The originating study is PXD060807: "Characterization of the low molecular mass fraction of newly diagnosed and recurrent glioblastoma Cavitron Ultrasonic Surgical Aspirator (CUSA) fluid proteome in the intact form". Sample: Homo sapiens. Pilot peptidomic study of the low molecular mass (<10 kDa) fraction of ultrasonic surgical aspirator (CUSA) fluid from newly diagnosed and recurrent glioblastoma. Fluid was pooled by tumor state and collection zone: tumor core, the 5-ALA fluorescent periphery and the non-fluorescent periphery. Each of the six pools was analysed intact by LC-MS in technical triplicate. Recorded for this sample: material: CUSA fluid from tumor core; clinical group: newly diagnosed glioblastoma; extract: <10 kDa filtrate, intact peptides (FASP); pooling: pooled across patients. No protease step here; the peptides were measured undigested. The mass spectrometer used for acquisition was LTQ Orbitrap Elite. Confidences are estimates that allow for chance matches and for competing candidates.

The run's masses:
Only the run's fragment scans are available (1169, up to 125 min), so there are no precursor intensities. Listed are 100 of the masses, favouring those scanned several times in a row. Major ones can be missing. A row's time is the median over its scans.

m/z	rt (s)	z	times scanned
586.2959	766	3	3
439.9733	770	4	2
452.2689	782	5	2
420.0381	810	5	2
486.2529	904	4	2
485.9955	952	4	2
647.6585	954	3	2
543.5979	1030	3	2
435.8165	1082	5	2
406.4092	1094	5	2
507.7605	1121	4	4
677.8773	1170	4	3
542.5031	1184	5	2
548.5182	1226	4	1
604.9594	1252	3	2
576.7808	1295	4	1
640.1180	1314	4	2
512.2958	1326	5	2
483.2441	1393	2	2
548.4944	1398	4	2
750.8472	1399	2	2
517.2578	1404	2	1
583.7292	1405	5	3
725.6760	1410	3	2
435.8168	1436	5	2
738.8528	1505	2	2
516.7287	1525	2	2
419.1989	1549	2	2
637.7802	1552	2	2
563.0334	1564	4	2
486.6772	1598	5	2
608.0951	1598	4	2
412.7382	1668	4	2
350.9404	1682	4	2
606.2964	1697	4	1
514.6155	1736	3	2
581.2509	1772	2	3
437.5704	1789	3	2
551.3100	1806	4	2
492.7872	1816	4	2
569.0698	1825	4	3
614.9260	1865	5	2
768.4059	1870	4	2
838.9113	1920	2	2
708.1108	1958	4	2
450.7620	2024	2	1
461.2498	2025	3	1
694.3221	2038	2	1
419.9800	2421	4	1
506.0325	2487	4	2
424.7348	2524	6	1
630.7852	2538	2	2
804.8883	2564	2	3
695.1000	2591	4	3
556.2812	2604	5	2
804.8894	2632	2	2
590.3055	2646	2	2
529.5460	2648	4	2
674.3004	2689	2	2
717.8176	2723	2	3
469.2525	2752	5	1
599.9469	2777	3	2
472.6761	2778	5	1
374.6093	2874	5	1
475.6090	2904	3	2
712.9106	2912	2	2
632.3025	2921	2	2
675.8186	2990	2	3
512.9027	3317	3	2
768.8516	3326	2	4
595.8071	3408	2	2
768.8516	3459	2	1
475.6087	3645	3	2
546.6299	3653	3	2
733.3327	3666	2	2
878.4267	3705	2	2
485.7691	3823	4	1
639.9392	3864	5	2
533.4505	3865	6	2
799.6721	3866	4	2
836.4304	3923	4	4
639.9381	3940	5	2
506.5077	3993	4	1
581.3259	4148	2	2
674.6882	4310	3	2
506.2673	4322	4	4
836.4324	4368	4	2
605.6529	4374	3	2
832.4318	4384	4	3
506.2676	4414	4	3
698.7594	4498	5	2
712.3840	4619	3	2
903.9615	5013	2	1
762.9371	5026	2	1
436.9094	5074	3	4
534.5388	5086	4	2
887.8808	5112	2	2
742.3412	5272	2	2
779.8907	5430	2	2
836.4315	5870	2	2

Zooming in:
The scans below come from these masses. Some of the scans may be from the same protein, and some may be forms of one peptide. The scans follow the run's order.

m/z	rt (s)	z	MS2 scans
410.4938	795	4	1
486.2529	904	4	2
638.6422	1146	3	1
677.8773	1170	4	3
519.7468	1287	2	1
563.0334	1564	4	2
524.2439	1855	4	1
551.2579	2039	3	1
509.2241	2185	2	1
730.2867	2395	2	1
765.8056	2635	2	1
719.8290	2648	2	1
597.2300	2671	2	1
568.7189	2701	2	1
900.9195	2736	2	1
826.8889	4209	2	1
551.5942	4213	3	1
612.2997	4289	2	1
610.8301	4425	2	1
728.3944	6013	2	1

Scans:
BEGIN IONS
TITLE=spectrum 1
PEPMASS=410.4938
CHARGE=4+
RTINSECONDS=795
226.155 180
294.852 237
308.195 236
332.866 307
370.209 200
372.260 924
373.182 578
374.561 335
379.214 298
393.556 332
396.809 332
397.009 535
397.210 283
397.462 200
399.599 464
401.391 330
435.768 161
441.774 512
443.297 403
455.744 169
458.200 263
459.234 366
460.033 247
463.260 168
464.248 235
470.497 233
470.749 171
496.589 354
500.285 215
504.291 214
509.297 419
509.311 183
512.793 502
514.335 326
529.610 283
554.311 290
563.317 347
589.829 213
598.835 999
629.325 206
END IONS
Putative peptide: ITREEKPAVTAAPKK (prob. 99%)
From: Alpha-crystallin B chain (CRYAB, P02511)
Fragment ions: internal KP = 226.155 | y9 3+ = 294.852 | y6 2+ = 308.195 | b6-H2O 2+ = 370.209 | y3 = 372.260 | b6 2+ = 379.214 | y9 2+ = 441.774 | y4 = 443.297 | b8 2+ = 463.260 | b4 = 500.285 | y14 3+ = 509.297 | b9 2+ = 512.793 | y5 = 514.335 | b10-H2O 2+ = 554.311 | b10 2+ = 563.317 | b11-H2O 2+ = 589.829 | b11 2+ = 598.835 | b5 = 629.325

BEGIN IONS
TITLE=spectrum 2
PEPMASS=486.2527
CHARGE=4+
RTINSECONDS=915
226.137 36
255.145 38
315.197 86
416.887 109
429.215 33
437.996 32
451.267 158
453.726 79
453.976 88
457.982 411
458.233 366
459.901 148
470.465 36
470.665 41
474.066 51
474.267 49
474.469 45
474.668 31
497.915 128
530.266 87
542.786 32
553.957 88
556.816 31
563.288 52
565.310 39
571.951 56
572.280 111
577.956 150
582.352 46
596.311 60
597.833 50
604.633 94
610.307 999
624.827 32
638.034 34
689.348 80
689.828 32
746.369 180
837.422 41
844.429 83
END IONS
Putative peptide: LPQKSHGRTQDENPVVH (prob. 99%)
From: Myelin basic protein (MBP, P02686)
Fragment ions: y4 2+ = 226.137 | y2 = 255.145 | b11 3+ = 416.887 | y4 = 451.267 | y16 4+ = 457.982 | y16 4+ isotope = 458.233 | b12 3+ = 459.901 | b13 3+ = 497.915 | b14 3+ = 530.266 | b15 3+ = 563.288 | y5 = 565.310 | y15 3+ = 577.956 | b16 3+ = 596.311 | y16 3+ = 610.307 | b11 2+ = 624.827 | b12 2+ = 689.348 | b13 2+ = 746.369 | b15 2+ = 844.429

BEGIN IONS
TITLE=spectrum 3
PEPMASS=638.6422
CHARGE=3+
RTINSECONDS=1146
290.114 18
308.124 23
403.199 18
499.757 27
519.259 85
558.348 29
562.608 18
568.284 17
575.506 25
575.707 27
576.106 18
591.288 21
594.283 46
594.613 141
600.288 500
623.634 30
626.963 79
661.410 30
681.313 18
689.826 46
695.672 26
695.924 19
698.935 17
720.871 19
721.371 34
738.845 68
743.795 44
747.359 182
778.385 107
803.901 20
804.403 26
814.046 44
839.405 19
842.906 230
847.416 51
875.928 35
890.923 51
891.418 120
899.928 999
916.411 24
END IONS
Putative peptide: YGSLPQKSHGRTQDENP (prob. 99%)
From: Myelin basic protein (MBP, P02686)
Fragment ions: b3-H2O = 290.114 | b3 = 308.124 | b4-H2O = 403.199 | b9 2+ = 499.757 | b10-H2O 2+ = 519.259 | y12-H2O 2+ = 689.826 | b13 2+ = 720.871 | y13-NH3 2+ = 738.845 | y13 2+ = 747.359 | b14 2+ = 778.385 | y14 2+ = 803.901 | y14 2+ isotope = 804.403 | b15 2+ = 842.906 | y15 2+ = 847.416 | y16 2+ = 875.928 | b16-H2O 2+ = 890.923 | b16-NH3 2+ = 891.418 | b16 2+ = 899.928 | y8 = 916.411

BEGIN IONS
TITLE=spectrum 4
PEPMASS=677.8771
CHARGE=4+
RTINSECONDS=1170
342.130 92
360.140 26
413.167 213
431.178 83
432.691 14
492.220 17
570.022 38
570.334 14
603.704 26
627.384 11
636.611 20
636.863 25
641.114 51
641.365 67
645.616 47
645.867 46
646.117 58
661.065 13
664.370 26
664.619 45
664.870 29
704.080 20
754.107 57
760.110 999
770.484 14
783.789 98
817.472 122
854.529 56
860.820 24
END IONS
Putative peptide: no confident match

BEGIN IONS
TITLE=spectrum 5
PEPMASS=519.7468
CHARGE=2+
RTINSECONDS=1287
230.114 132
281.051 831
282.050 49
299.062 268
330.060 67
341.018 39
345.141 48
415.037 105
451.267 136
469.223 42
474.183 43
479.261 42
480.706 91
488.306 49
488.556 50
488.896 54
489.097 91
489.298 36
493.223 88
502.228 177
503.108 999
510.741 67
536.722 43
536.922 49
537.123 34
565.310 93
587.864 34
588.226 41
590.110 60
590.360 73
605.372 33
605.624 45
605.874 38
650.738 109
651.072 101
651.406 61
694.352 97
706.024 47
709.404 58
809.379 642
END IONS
Putative peptide: TQDENPVVH (prob. 99%)
From: Myelin basic protein (MBP, P02686)
Fragment ions: b2 = 230.114 | b3 = 345.141 | y4 = 451.267 | y8 2+ = 469.223 | b4 = 474.183 | parent-H2O 2+ = 510.741 | y5 = 565.310 | b5 = 588.226 | y6 = 694.352 | y7 = 809.379

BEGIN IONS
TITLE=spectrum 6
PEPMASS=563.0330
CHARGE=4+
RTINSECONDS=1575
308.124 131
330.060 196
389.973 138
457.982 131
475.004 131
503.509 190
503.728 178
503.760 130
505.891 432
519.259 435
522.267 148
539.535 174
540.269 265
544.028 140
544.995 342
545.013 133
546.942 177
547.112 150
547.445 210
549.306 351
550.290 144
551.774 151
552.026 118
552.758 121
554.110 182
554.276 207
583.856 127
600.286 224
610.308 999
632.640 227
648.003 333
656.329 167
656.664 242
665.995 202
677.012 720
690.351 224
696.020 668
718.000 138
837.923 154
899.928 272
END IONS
Relative to scan 2, this peptide measures about 307.12 Da heavier. The peaks in common include scan 2's y16 3+. Shifted by that mass, divided by the ion's charge: that scan's b11 3+ to 519.259 (b14 3+ here), b13 2+ to 899.928 (b16 2+ here), b13 3+ to 600.286 (b16 3+ here), b14 3+ to 632.640 (b17 3+ here).
Putative peptide: YGSLPQKSHGRTQDENPVVH (prob. 90%)
From: Myelin basic protein (MBP, P02686)
Fragment ions: b3 = 308.124 | b14 3+ = 519.259 | y19 4+ = 522.267 | b16 3+ = 600.286 | y16 3+ = 610.308 | b17 3+ = 632.640 | y17 3+ = 648.003 | y18 3+ = 677.012 | y19 3+ = 696.020 | b16 2+ = 899.928

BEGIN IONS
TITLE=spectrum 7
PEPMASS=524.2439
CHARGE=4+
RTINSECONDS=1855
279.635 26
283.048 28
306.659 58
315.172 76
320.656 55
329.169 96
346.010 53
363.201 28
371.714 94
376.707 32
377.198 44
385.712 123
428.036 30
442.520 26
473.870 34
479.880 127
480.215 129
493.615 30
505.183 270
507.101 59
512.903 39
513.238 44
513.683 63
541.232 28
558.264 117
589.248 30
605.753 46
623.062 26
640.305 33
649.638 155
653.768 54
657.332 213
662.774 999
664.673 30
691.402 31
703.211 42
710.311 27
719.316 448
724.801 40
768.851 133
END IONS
Putative peptide: TRDGQVINETSQHHDDLE (prob. 90%)
From: Vimentin (VIM, P08670)
Fragment ions: b5 2+ = 279.635 | b6-NH3 2+ = 320.656 | b6 2+ = 329.169 | b7-H2O 2+ = 376.707 | b7-NH3 2+ = 377.198 | b7 2+ = 385.712 | y12 3+ = 479.880 | y12 3+ isotope = 480.215 | internal HHDD = 505.183 | y13 3+ = 512.903 | y13 3+ isotope = 513.238 | y9 2+ = 541.232 | b5 = 558.264 | y10 2+ = 605.753 | b6-NH3 = 640.305 | b17 3+ = 649.638 | y11-H2O 2+ = 653.768 | b6 = 657.332 | y11 2+ = 662.774 | y12-H2O 2+ = 710.311 | y12 2+ = 719.316 | y13 2+ = 768.851

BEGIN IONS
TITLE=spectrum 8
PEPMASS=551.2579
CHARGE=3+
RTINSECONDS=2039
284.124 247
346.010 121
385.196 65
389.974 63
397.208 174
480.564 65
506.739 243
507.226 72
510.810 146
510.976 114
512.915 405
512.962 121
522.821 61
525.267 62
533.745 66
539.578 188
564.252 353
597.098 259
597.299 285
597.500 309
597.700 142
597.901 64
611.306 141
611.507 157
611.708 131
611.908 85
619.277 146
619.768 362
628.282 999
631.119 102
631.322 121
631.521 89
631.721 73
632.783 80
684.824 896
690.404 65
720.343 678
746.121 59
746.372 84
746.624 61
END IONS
Putative peptide: DPALQDAGDSSRKEY (prob. 90%)
From: Glycophorin-C (GYPC, P04921)
Fragment ions: b3 = 284.124 | y6 2+ = 385.196 | b4 = 397.208 | y13 3+ = 480.564 | y9 2+ = 506.739 | y14 3+ = 512.915 | b5 = 525.267 | y10 2+ = 564.252 | y11-H2O 2+ = 619.277 | y11-NH3 2+ = 619.768 | y11 2+ = 628.282 | y12 2+ = 684.824 | y13 2+ = 720.343

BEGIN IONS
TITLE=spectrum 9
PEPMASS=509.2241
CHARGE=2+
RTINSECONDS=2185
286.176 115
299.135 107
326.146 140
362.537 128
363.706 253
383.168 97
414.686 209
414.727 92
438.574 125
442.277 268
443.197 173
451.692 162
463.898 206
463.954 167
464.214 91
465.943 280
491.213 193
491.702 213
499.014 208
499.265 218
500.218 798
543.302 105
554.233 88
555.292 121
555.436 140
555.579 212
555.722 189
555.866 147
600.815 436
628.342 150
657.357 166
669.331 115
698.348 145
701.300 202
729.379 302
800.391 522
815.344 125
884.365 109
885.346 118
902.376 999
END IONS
Putative peptide: GGGPGGGNFGGSP (prob. 99%)
From: Heterogeneous nuclear ribonucleoproteins A2/B1 (HNRNPA2B1, P22626)
Fragment ions: y4-H2O = 299.135 | b5 = 326.146 | b6 = 383.168 | y5 = 464.214 | parent-H2O 2+ = 500.218 | b8 = 554.233 | b9 = 701.300 | b11 = 815.344 | b12-H2O = 884.365 | b12-NH3 = 885.346 | b12 = 902.376

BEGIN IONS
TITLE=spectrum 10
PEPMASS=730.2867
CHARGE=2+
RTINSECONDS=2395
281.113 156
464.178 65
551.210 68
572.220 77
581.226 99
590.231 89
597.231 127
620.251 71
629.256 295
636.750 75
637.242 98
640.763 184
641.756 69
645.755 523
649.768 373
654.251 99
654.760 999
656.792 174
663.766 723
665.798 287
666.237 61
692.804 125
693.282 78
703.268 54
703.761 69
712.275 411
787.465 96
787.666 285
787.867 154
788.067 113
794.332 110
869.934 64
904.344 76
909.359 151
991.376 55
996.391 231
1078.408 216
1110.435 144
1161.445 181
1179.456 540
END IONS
Putative peptide: SDFNSDTHSSTFD (prob. 99%)
From: Glyceraldehyde-3-phosphate dehydrogenase (GAPDH, P04406)
Fragment ions: y2 = 281.113 | b4 = 464.178 | b5 = 551.210 | b11-H2O 2+ = 581.226 | b11 2+ = 590.231 | y11-H2O 2+ = 620.251 | y11 2+ = 629.256 | b12-H2O 2+ = 654.760 | b12 2+ = 663.766 | b6 = 666.237 | y6 = 693.282 | y7 = 794.332 | b8 = 904.344 | y8 = 909.359 | b9 = 991.376 | y9 = 996.391 | b10 = 1078.408 | y10 = 1110.435 | b11-H2O = 1161.445 | b11 = 1179.456

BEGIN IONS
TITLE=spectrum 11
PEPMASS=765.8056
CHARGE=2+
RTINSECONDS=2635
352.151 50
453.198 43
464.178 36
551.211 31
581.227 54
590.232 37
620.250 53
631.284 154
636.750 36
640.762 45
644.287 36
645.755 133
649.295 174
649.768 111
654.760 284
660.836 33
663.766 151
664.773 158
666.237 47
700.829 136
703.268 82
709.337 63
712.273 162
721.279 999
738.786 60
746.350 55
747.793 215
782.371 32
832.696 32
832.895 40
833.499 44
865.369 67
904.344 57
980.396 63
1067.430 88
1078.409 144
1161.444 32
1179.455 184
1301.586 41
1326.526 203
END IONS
Relative to scan 10, this peptide measures about 71.04 Da heavier. Shared peaks include that scan's b4, b5, b6, b8, b10, b11, b11 2+ and b12 2+. Moved by the same mass, divided by the ion's charge: scan 10's y2 to 352.151 (y3 here), y7 to 865.369 (y8 here), y8 to 980.396 (y9 here), y9 to 1067.430 (y10 here), y11 2+ to 664.773 (y12 2+ here).
Putative peptide: SDFNSDTHSSTFDA (prob. 99%)
From: Glyceraldehyde-3-phosphate dehydrogenase (GAPDH, P04406)
Fragment ions: y3 = 352.151 | y4 = 453.198 | b4 = 464.178 | b5 = 551.211 | b11-H2O 2+ = 581.227 | b11 2+ = 590.232 | b12-H2O 2+ = 654.760 | b12 2+ = 663.766 | y12 2+ = 664.773 | b6 = 666.237 | b13-H2O 2+ = 712.273 | b13 2+ = 721.279 | y8 = 865.369 | b8 = 904.344 | y9 = 980.396 | y10 = 1067.430 | b10 = 1078.409 | b11-H2O = 1161.444 | b11 = 1179.455 | b12 = 1326.526

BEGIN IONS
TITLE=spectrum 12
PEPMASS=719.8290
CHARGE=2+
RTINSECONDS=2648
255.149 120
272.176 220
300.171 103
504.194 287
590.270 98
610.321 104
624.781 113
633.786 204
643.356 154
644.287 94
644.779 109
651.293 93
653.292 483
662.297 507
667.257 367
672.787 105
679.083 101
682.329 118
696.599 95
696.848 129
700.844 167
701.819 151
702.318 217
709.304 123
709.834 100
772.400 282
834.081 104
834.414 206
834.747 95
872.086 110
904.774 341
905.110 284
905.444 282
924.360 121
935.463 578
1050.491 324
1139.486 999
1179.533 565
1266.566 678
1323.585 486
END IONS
Putative peptide: WISKQEYDESGP (prob. 99%)
From: Actin, cytoplasmic 1 (ACTB, P60709) (or a close relative)
Fragment ions: a2 = 272.176 | b2 = 300.171 | y5 = 504.194 | b9 2+ = 590.270 | b10-H2O 2+ = 624.781 | b10 2+ = 633.786 | b5 = 643.356 | b11-H2O 2+ = 653.292 | b11 2+ = 662.297 | y6 = 667.257 | b6 = 772.400 | y8 = 924.360 | b7 = 935.463 | b8 = 1050.491 | y10 = 1139.486 | b9 = 1179.533 | b10 = 1266.566 | b11 = 1323.585

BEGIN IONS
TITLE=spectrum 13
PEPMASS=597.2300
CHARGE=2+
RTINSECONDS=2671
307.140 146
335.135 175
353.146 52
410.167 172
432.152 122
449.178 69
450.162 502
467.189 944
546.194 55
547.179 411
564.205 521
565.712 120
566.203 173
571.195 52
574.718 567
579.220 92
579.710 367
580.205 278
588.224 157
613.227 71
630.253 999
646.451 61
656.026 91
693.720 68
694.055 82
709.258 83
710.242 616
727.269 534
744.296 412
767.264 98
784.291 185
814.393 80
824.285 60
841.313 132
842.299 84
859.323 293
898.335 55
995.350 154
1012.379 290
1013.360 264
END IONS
Putative peptide: GGGYDNYGGGNY (prob. 99%)
From: Heterogeneous nuclear ribonucleoproteins A2/B1 (HNRNPA2B1, P22626)
Fragment ions: a4 = 307.140 | b4 = 335.135 | y3 = 353.146 | y4 = 410.167 | b5-H2O = 432.152 | b5 = 450.162 | y5 = 467.189 | b6-H2O = 546.194 | b6-NH3 = 547.179 | b6 = 564.205 | parent-H2O 2+ = 588.224 | y6-NH3 = 613.227 | y6 = 630.253 | b7-H2O = 709.258 | b7-NH3 = 710.242 | b7 = 727.269 | y7 = 744.296 | b8-NH3 = 767.264 | b8 = 784.291 | b9-NH3 = 824.285 | b9 = 841.313 | y8-NH3 = 842.299 | y8 = 859.323 | b10 = 898.335 | b11-NH3 = 995.350 | b11 = 1012.379

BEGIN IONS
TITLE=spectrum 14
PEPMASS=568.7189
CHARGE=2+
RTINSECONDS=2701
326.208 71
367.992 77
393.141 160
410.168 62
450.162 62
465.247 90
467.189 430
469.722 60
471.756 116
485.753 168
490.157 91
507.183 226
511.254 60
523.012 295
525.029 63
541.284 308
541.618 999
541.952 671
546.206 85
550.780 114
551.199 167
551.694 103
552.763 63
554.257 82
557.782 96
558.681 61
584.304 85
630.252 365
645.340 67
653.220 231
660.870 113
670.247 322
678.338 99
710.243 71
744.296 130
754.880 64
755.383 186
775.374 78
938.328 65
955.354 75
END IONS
Compared with scan 13, this peptide measures about 57.02 Da lighter. Shared peaks include that scan's y4, y5, y6 and y7. Moved by the same mass: scan 13's b5 to 393.141 (b4 here), b6 to 507.183 (b5 here), b7 to 670.247 (b6 here), b11 to 955.354 (b10 here).
Putative peptide: GGYDNYGGGNY (prob. 98%)
From: Heterogeneous nuclear ribonucleoproteins A2/B1 (HNRNPA2B1, P22626)
Fragment ions: b4 = 393.141 | y4 = 410.168 | y5-NH3 = 450.162 | y5 = 467.189 | b5-NH3 = 490.157 | b5 = 507.183 | y6 = 630.252 | b6-NH3 = 653.220 | b6 = 670.247 | b7-NH3 = 710.243 | y7 = 744.296 | b10-NH3 = 938.328 | b10 = 955.354

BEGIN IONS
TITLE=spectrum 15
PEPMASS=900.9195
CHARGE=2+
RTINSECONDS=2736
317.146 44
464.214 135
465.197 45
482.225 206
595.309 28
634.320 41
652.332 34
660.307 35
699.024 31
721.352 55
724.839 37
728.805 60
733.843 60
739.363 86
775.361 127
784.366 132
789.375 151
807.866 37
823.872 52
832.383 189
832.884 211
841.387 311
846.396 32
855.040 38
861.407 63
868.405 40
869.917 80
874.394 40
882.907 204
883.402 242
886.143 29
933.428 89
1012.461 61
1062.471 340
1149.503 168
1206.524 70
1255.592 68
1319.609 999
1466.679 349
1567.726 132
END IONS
Putative peptide: VSETESRGSESGIFTNT (prob. 99%)
From: Fibrinogen alpha chain (FGA, P02671)
Fragment ions: y3-H2O = 317.146 | y4-H2O = 464.214 | y4-NH3 = 465.197 | y4 = 482.225 | y5 = 595.309 | y6-H2O = 634.320 | y6 = 652.332 | b13 2+ = 660.307 | y7-H2O = 721.352 | b14-H2O 2+ = 724.839 | b14 2+ = 733.843 | y7 = 739.363 | b15-H2O 2+ = 775.361 | b15 2+ = 784.366 | b7 = 789.375 | y15 2+ = 807.866 | b16-H2O 2+ = 832.383 | b16-H2O 2+ isotope = 832.884 | b16 2+ = 841.387 | b8 = 846.396 | y8 = 868.405 | b9 = 933.428 | y10 = 1012.461 | b10 = 1062.471 | b11 = 1149.503 | b12 = 1206.524 | y12 = 1255.592 | b13 = 1319.609 | b14 = 1466.679 | b15 = 1567.726

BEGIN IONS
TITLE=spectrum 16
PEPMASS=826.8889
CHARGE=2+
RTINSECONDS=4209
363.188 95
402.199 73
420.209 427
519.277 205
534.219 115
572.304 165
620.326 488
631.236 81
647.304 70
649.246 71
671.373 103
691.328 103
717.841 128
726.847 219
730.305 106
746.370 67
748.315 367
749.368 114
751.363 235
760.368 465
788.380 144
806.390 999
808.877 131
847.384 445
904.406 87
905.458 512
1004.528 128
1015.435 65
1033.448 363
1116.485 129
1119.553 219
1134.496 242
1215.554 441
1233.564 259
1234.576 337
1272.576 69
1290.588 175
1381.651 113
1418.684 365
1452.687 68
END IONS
Putative peptide: AEAFDDVVGETVGKTD (prob. 99%)
From: Microtubule-associated protein 4 (MAP4, P27816)
Fragment ions: y3 = 363.188 | y4-H2O = 402.199 | y4 = 420.209 | y5 = 519.277 | b5 = 534.219 | y6 = 620.326 | b6-H2O = 631.236 | b6 = 649.246 | y13 2+ = 691.328 | y14-H2O 2+ = 717.841 | y14 2+ = 726.847 | b7-H2O = 730.305 | b7 = 748.315 | y7 = 749.368 | b15-H2O 2+ = 751.363 | b15 2+ = 760.368 | y8-H2O = 788.380 | y8 = 806.390 | b8 = 847.384 | b9 = 904.406 | y9 = 905.458 | y10 = 1004.528 | b10-H2O = 1015.435 | b10 = 1033.448 | b11-H2O = 1116.485 | y11 = 1119.553 | b11 = 1134.496 | b12-H2O = 1215.554 | b12 = 1233.564 | y12 = 1234.576 | b13-H2O = 1272.576 | b13 = 1290.588 | y13 = 1381.651 | b14 = 1418.684 | y14 = 1452.687

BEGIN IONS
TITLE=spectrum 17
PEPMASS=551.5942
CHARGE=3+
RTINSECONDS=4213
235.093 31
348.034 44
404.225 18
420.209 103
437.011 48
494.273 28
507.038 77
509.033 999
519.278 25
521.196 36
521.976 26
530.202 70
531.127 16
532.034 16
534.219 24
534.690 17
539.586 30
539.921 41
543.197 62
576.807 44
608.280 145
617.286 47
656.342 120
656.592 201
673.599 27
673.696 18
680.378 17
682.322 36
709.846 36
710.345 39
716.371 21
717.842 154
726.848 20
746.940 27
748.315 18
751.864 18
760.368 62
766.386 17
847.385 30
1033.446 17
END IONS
The same neutral mass as scan 16, in a different charge state and at about the same time. Shared peaks include that scan's b5, b7, b8, b10, b15 2+, y4, y5 and y14 2+.
Putative peptide: AEAFDDVVGETVGKTD (prob. 99%)
From: Microtubule-associated protein 4 (MAP4, P27816)
Fragment ions: y2 = 235.093 | y4 = 420.209 | y5 = 519.278 | b5 = 534.219 | y13-H2O 2+ = 682.322 | b14 2+ = 709.846 | b14 2+ isotope = 710.345 | y14-H2O 2+ = 717.842 | y14 2+ = 726.848 | b7 = 748.315 | b15 2+ = 760.368 | b8 = 847.385 | b10 = 1033.446

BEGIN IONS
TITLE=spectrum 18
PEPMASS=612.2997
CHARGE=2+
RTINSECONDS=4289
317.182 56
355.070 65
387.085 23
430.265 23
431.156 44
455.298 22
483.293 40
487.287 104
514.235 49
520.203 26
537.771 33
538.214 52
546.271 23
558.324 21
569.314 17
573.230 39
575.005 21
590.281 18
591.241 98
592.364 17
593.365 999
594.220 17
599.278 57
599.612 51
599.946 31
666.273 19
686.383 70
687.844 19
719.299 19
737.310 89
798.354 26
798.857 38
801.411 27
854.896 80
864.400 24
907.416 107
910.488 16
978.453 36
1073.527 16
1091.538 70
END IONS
Putative peptide: SSTFDAGAGIALN (prob. 99%)
From: Glyceraldehyde-3-phosphate dehydrogenase (GAPDH, P04406)
Fragment ions: y3 = 317.182 | y4 = 430.265 | y5 = 487.287 | b5-H2O = 520.203 | b5 = 538.214 | y6 = 558.324 | b6-H2O = 591.241 | b7 = 666.273 | y8 = 686.383 | b8-H2O = 719.299 | b8 = 737.310 | y9 = 801.411 | b10 = 907.416 | b11 = 978.453 | b12-H2O = 1073.527 | b12 = 1091.538

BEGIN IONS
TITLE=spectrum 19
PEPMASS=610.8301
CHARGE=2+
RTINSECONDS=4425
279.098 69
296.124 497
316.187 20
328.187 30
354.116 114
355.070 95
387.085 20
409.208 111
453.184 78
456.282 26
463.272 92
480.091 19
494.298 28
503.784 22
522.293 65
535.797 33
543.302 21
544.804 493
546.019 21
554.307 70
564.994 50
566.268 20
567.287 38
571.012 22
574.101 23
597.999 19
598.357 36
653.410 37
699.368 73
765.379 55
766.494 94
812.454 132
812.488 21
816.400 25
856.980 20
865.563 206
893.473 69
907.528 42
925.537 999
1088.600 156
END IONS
Putative peptide: [+42.0106]-ATLKDQLIYN (prob. 99%)
From: L-lactate dehydrogenase A chain (LDHA, P00338)
Fragment ions: y2-NH3 = 279.098 | y2 = 296.124 | b3 = 328.187 | y3 = 409.208 | b4 = 456.282 | b8 2+ = 463.272 | y8 2+ = 503.784 | y4 = 522.293 | b9-H2O 2+ = 535.797 | b9 2+ = 544.804 | y9 2+ = 554.307 | b6 = 699.368 | y6 = 765.379 | b7 = 812.454 | y7 = 893.473 | b8-H2O = 907.528 | b8 = 925.537 | b9 = 1088.600

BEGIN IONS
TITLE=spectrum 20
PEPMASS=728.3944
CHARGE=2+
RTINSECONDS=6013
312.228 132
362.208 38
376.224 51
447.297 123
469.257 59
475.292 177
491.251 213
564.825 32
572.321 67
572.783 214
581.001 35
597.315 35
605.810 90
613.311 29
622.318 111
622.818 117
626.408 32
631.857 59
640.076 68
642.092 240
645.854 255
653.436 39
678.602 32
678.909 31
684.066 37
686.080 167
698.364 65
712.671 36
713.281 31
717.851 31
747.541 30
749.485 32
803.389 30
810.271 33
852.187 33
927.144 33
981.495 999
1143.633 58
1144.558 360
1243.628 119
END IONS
Putative peptide: LVVYPWTQRFF (prob. 90%)
From: Hemoglobin subunit beta (HBB, P68871) (or a close relative)
Fragment ions: b3 = 312.228 | internal VVY = 362.208 | a4 = 447.297 | y3 = 469.257 | b4 = 475.292 | y7 2+ = 491.251 | b9 2+ = 572.321 | y8 2+ = 572.783 | y4 = 597.315 | y9-H2O 2+ = 613.311 | y9 2+ = 622.318 | y9 2+ isotope = 622.818 | b10 2+ = 645.854 | y5 = 698.364 | y7 = 981.495 | b9 = 1143.633 | y8 = 1144.558 | y9 = 1243.628

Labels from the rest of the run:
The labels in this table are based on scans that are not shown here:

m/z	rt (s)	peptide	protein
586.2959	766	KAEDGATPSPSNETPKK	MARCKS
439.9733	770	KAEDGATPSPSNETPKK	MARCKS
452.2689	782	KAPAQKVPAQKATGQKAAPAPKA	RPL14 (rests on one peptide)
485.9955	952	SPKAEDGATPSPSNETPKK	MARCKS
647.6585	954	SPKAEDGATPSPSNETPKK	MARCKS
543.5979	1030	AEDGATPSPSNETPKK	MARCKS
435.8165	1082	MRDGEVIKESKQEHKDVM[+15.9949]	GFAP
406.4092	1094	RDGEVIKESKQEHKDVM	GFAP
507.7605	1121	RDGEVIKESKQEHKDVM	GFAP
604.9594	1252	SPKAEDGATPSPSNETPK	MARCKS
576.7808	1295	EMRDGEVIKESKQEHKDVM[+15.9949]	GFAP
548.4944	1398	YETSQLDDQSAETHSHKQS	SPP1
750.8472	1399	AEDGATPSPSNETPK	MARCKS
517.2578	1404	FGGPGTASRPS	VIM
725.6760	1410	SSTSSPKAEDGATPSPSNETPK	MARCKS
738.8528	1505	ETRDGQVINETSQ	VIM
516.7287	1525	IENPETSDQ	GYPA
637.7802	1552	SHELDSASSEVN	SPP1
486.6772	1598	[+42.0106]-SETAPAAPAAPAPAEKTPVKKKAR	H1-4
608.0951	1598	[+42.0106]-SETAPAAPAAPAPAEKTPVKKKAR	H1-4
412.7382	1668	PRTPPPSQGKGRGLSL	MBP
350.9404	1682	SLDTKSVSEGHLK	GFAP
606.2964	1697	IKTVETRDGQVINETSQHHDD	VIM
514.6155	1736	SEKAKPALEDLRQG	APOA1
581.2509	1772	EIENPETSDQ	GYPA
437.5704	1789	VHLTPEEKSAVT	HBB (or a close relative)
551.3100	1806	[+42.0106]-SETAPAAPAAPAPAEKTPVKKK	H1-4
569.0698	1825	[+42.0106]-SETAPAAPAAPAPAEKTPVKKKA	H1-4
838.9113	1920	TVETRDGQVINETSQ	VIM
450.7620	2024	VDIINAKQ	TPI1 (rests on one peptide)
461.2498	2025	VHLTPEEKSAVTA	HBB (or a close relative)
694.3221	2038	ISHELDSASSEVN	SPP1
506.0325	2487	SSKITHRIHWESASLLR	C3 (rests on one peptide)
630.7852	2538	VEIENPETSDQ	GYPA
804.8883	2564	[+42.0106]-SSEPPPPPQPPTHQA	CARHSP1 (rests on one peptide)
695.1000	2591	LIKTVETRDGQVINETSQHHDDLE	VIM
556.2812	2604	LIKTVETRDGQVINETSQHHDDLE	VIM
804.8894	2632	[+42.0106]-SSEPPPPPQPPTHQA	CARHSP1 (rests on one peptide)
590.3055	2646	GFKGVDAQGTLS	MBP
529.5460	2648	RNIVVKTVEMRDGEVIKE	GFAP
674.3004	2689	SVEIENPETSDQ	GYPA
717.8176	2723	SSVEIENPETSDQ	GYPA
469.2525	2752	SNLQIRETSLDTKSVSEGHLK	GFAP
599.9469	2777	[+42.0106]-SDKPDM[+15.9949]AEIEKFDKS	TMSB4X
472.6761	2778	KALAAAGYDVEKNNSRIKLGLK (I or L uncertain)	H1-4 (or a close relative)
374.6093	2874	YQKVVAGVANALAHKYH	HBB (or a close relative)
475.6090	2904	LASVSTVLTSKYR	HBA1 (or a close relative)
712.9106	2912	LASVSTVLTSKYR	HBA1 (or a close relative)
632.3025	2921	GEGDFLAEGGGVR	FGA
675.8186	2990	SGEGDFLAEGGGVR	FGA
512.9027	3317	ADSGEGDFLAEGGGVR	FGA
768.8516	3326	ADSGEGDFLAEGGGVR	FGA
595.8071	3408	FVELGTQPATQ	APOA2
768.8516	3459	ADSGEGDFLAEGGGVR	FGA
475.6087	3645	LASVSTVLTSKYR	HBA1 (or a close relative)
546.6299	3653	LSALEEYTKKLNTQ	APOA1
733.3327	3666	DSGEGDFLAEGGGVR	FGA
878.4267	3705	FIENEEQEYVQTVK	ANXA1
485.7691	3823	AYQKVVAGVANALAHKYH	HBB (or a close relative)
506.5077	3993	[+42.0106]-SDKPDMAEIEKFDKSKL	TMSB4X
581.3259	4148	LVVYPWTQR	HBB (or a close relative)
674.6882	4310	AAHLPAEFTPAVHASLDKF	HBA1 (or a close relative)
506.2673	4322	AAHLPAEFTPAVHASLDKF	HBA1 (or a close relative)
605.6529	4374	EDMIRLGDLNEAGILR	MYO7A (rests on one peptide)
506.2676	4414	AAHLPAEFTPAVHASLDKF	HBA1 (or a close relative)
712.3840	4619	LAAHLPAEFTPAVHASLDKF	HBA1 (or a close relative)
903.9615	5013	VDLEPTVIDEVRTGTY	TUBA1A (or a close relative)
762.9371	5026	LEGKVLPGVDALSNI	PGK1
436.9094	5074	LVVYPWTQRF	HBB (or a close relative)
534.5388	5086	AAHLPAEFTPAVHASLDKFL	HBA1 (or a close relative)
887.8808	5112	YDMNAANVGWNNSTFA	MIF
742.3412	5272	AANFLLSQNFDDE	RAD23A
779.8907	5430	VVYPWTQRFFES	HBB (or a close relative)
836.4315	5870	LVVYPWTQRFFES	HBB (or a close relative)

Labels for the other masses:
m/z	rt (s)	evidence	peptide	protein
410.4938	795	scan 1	ITREEKPAVTAAPKK	CRYAB
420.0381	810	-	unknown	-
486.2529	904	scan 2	LPQKSHGRTQDENPVVH	MBP
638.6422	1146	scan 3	YGSLPQKSHGRTQDENP	MBP
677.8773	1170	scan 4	unknown	-
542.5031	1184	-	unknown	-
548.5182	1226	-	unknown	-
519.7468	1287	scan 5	TQDENPVVH	MBP
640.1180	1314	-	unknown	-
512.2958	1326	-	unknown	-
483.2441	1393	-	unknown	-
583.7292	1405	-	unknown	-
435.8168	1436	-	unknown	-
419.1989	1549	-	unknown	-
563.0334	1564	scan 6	YGSLPQKSHGRTQDENPVVH	MBP
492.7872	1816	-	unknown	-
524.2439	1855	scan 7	TRDGQVINETSQHHDDLE	VIM
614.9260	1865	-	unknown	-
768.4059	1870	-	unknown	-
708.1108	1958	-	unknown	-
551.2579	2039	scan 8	DPALQDAGDSSRKEY	GYPC
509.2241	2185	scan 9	GGGPGGGNFGGSP	HNRNPA2B1
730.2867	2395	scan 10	SDFNSDTHSSTFD	GAPDH
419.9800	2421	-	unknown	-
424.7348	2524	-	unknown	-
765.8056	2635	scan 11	SDFNSDTHSSTFDA	GAPDH
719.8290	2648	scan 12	WISKQEYDESGP	ACTB (or a close relative)
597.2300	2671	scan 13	GGGYDNYGGGNY	HNRNPA2B1
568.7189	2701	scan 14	GGYDNYGGGNY	HNRNPA2B1
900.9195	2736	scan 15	VSETESRGSESGIFTNT	FGA
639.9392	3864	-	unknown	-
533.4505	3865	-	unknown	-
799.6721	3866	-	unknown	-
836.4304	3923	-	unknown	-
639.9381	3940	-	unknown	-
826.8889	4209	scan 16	AEAFDDVVGETVGKTD	MAP4
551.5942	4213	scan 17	AEAFDDVVGETVGKTD	MAP4
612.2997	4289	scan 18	SSTFDAGAGIALN	GAPDH
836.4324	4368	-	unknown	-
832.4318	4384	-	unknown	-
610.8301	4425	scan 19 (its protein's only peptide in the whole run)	[+42.0106]-ATLKDQLIYN	LDHA (rests on one peptide)
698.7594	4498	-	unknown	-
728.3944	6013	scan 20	LVVYPWTQRFF	HBB (or a close relative)

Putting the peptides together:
- Scans 2, 3, 5 and 6: 4 peptides of Myelin basic protein (MBP, P02686). These scans cover residues 203-222 of its 304 residues.
- Scans 9, 13 and 14: 3 peptides of Heterogeneous nuclear ribonucleoproteins A2/B1 (HNRNPA2B1, P22626). These scans cover residues 248-260 and 284-295 of its 353 residues.
- Scans 10, 11 and 18: 3 peptides of Glyceraldehyde-3-phosphate dehydrogenase (GAPDH, P04406). These scans cover residues 284-304 of its 335 residues.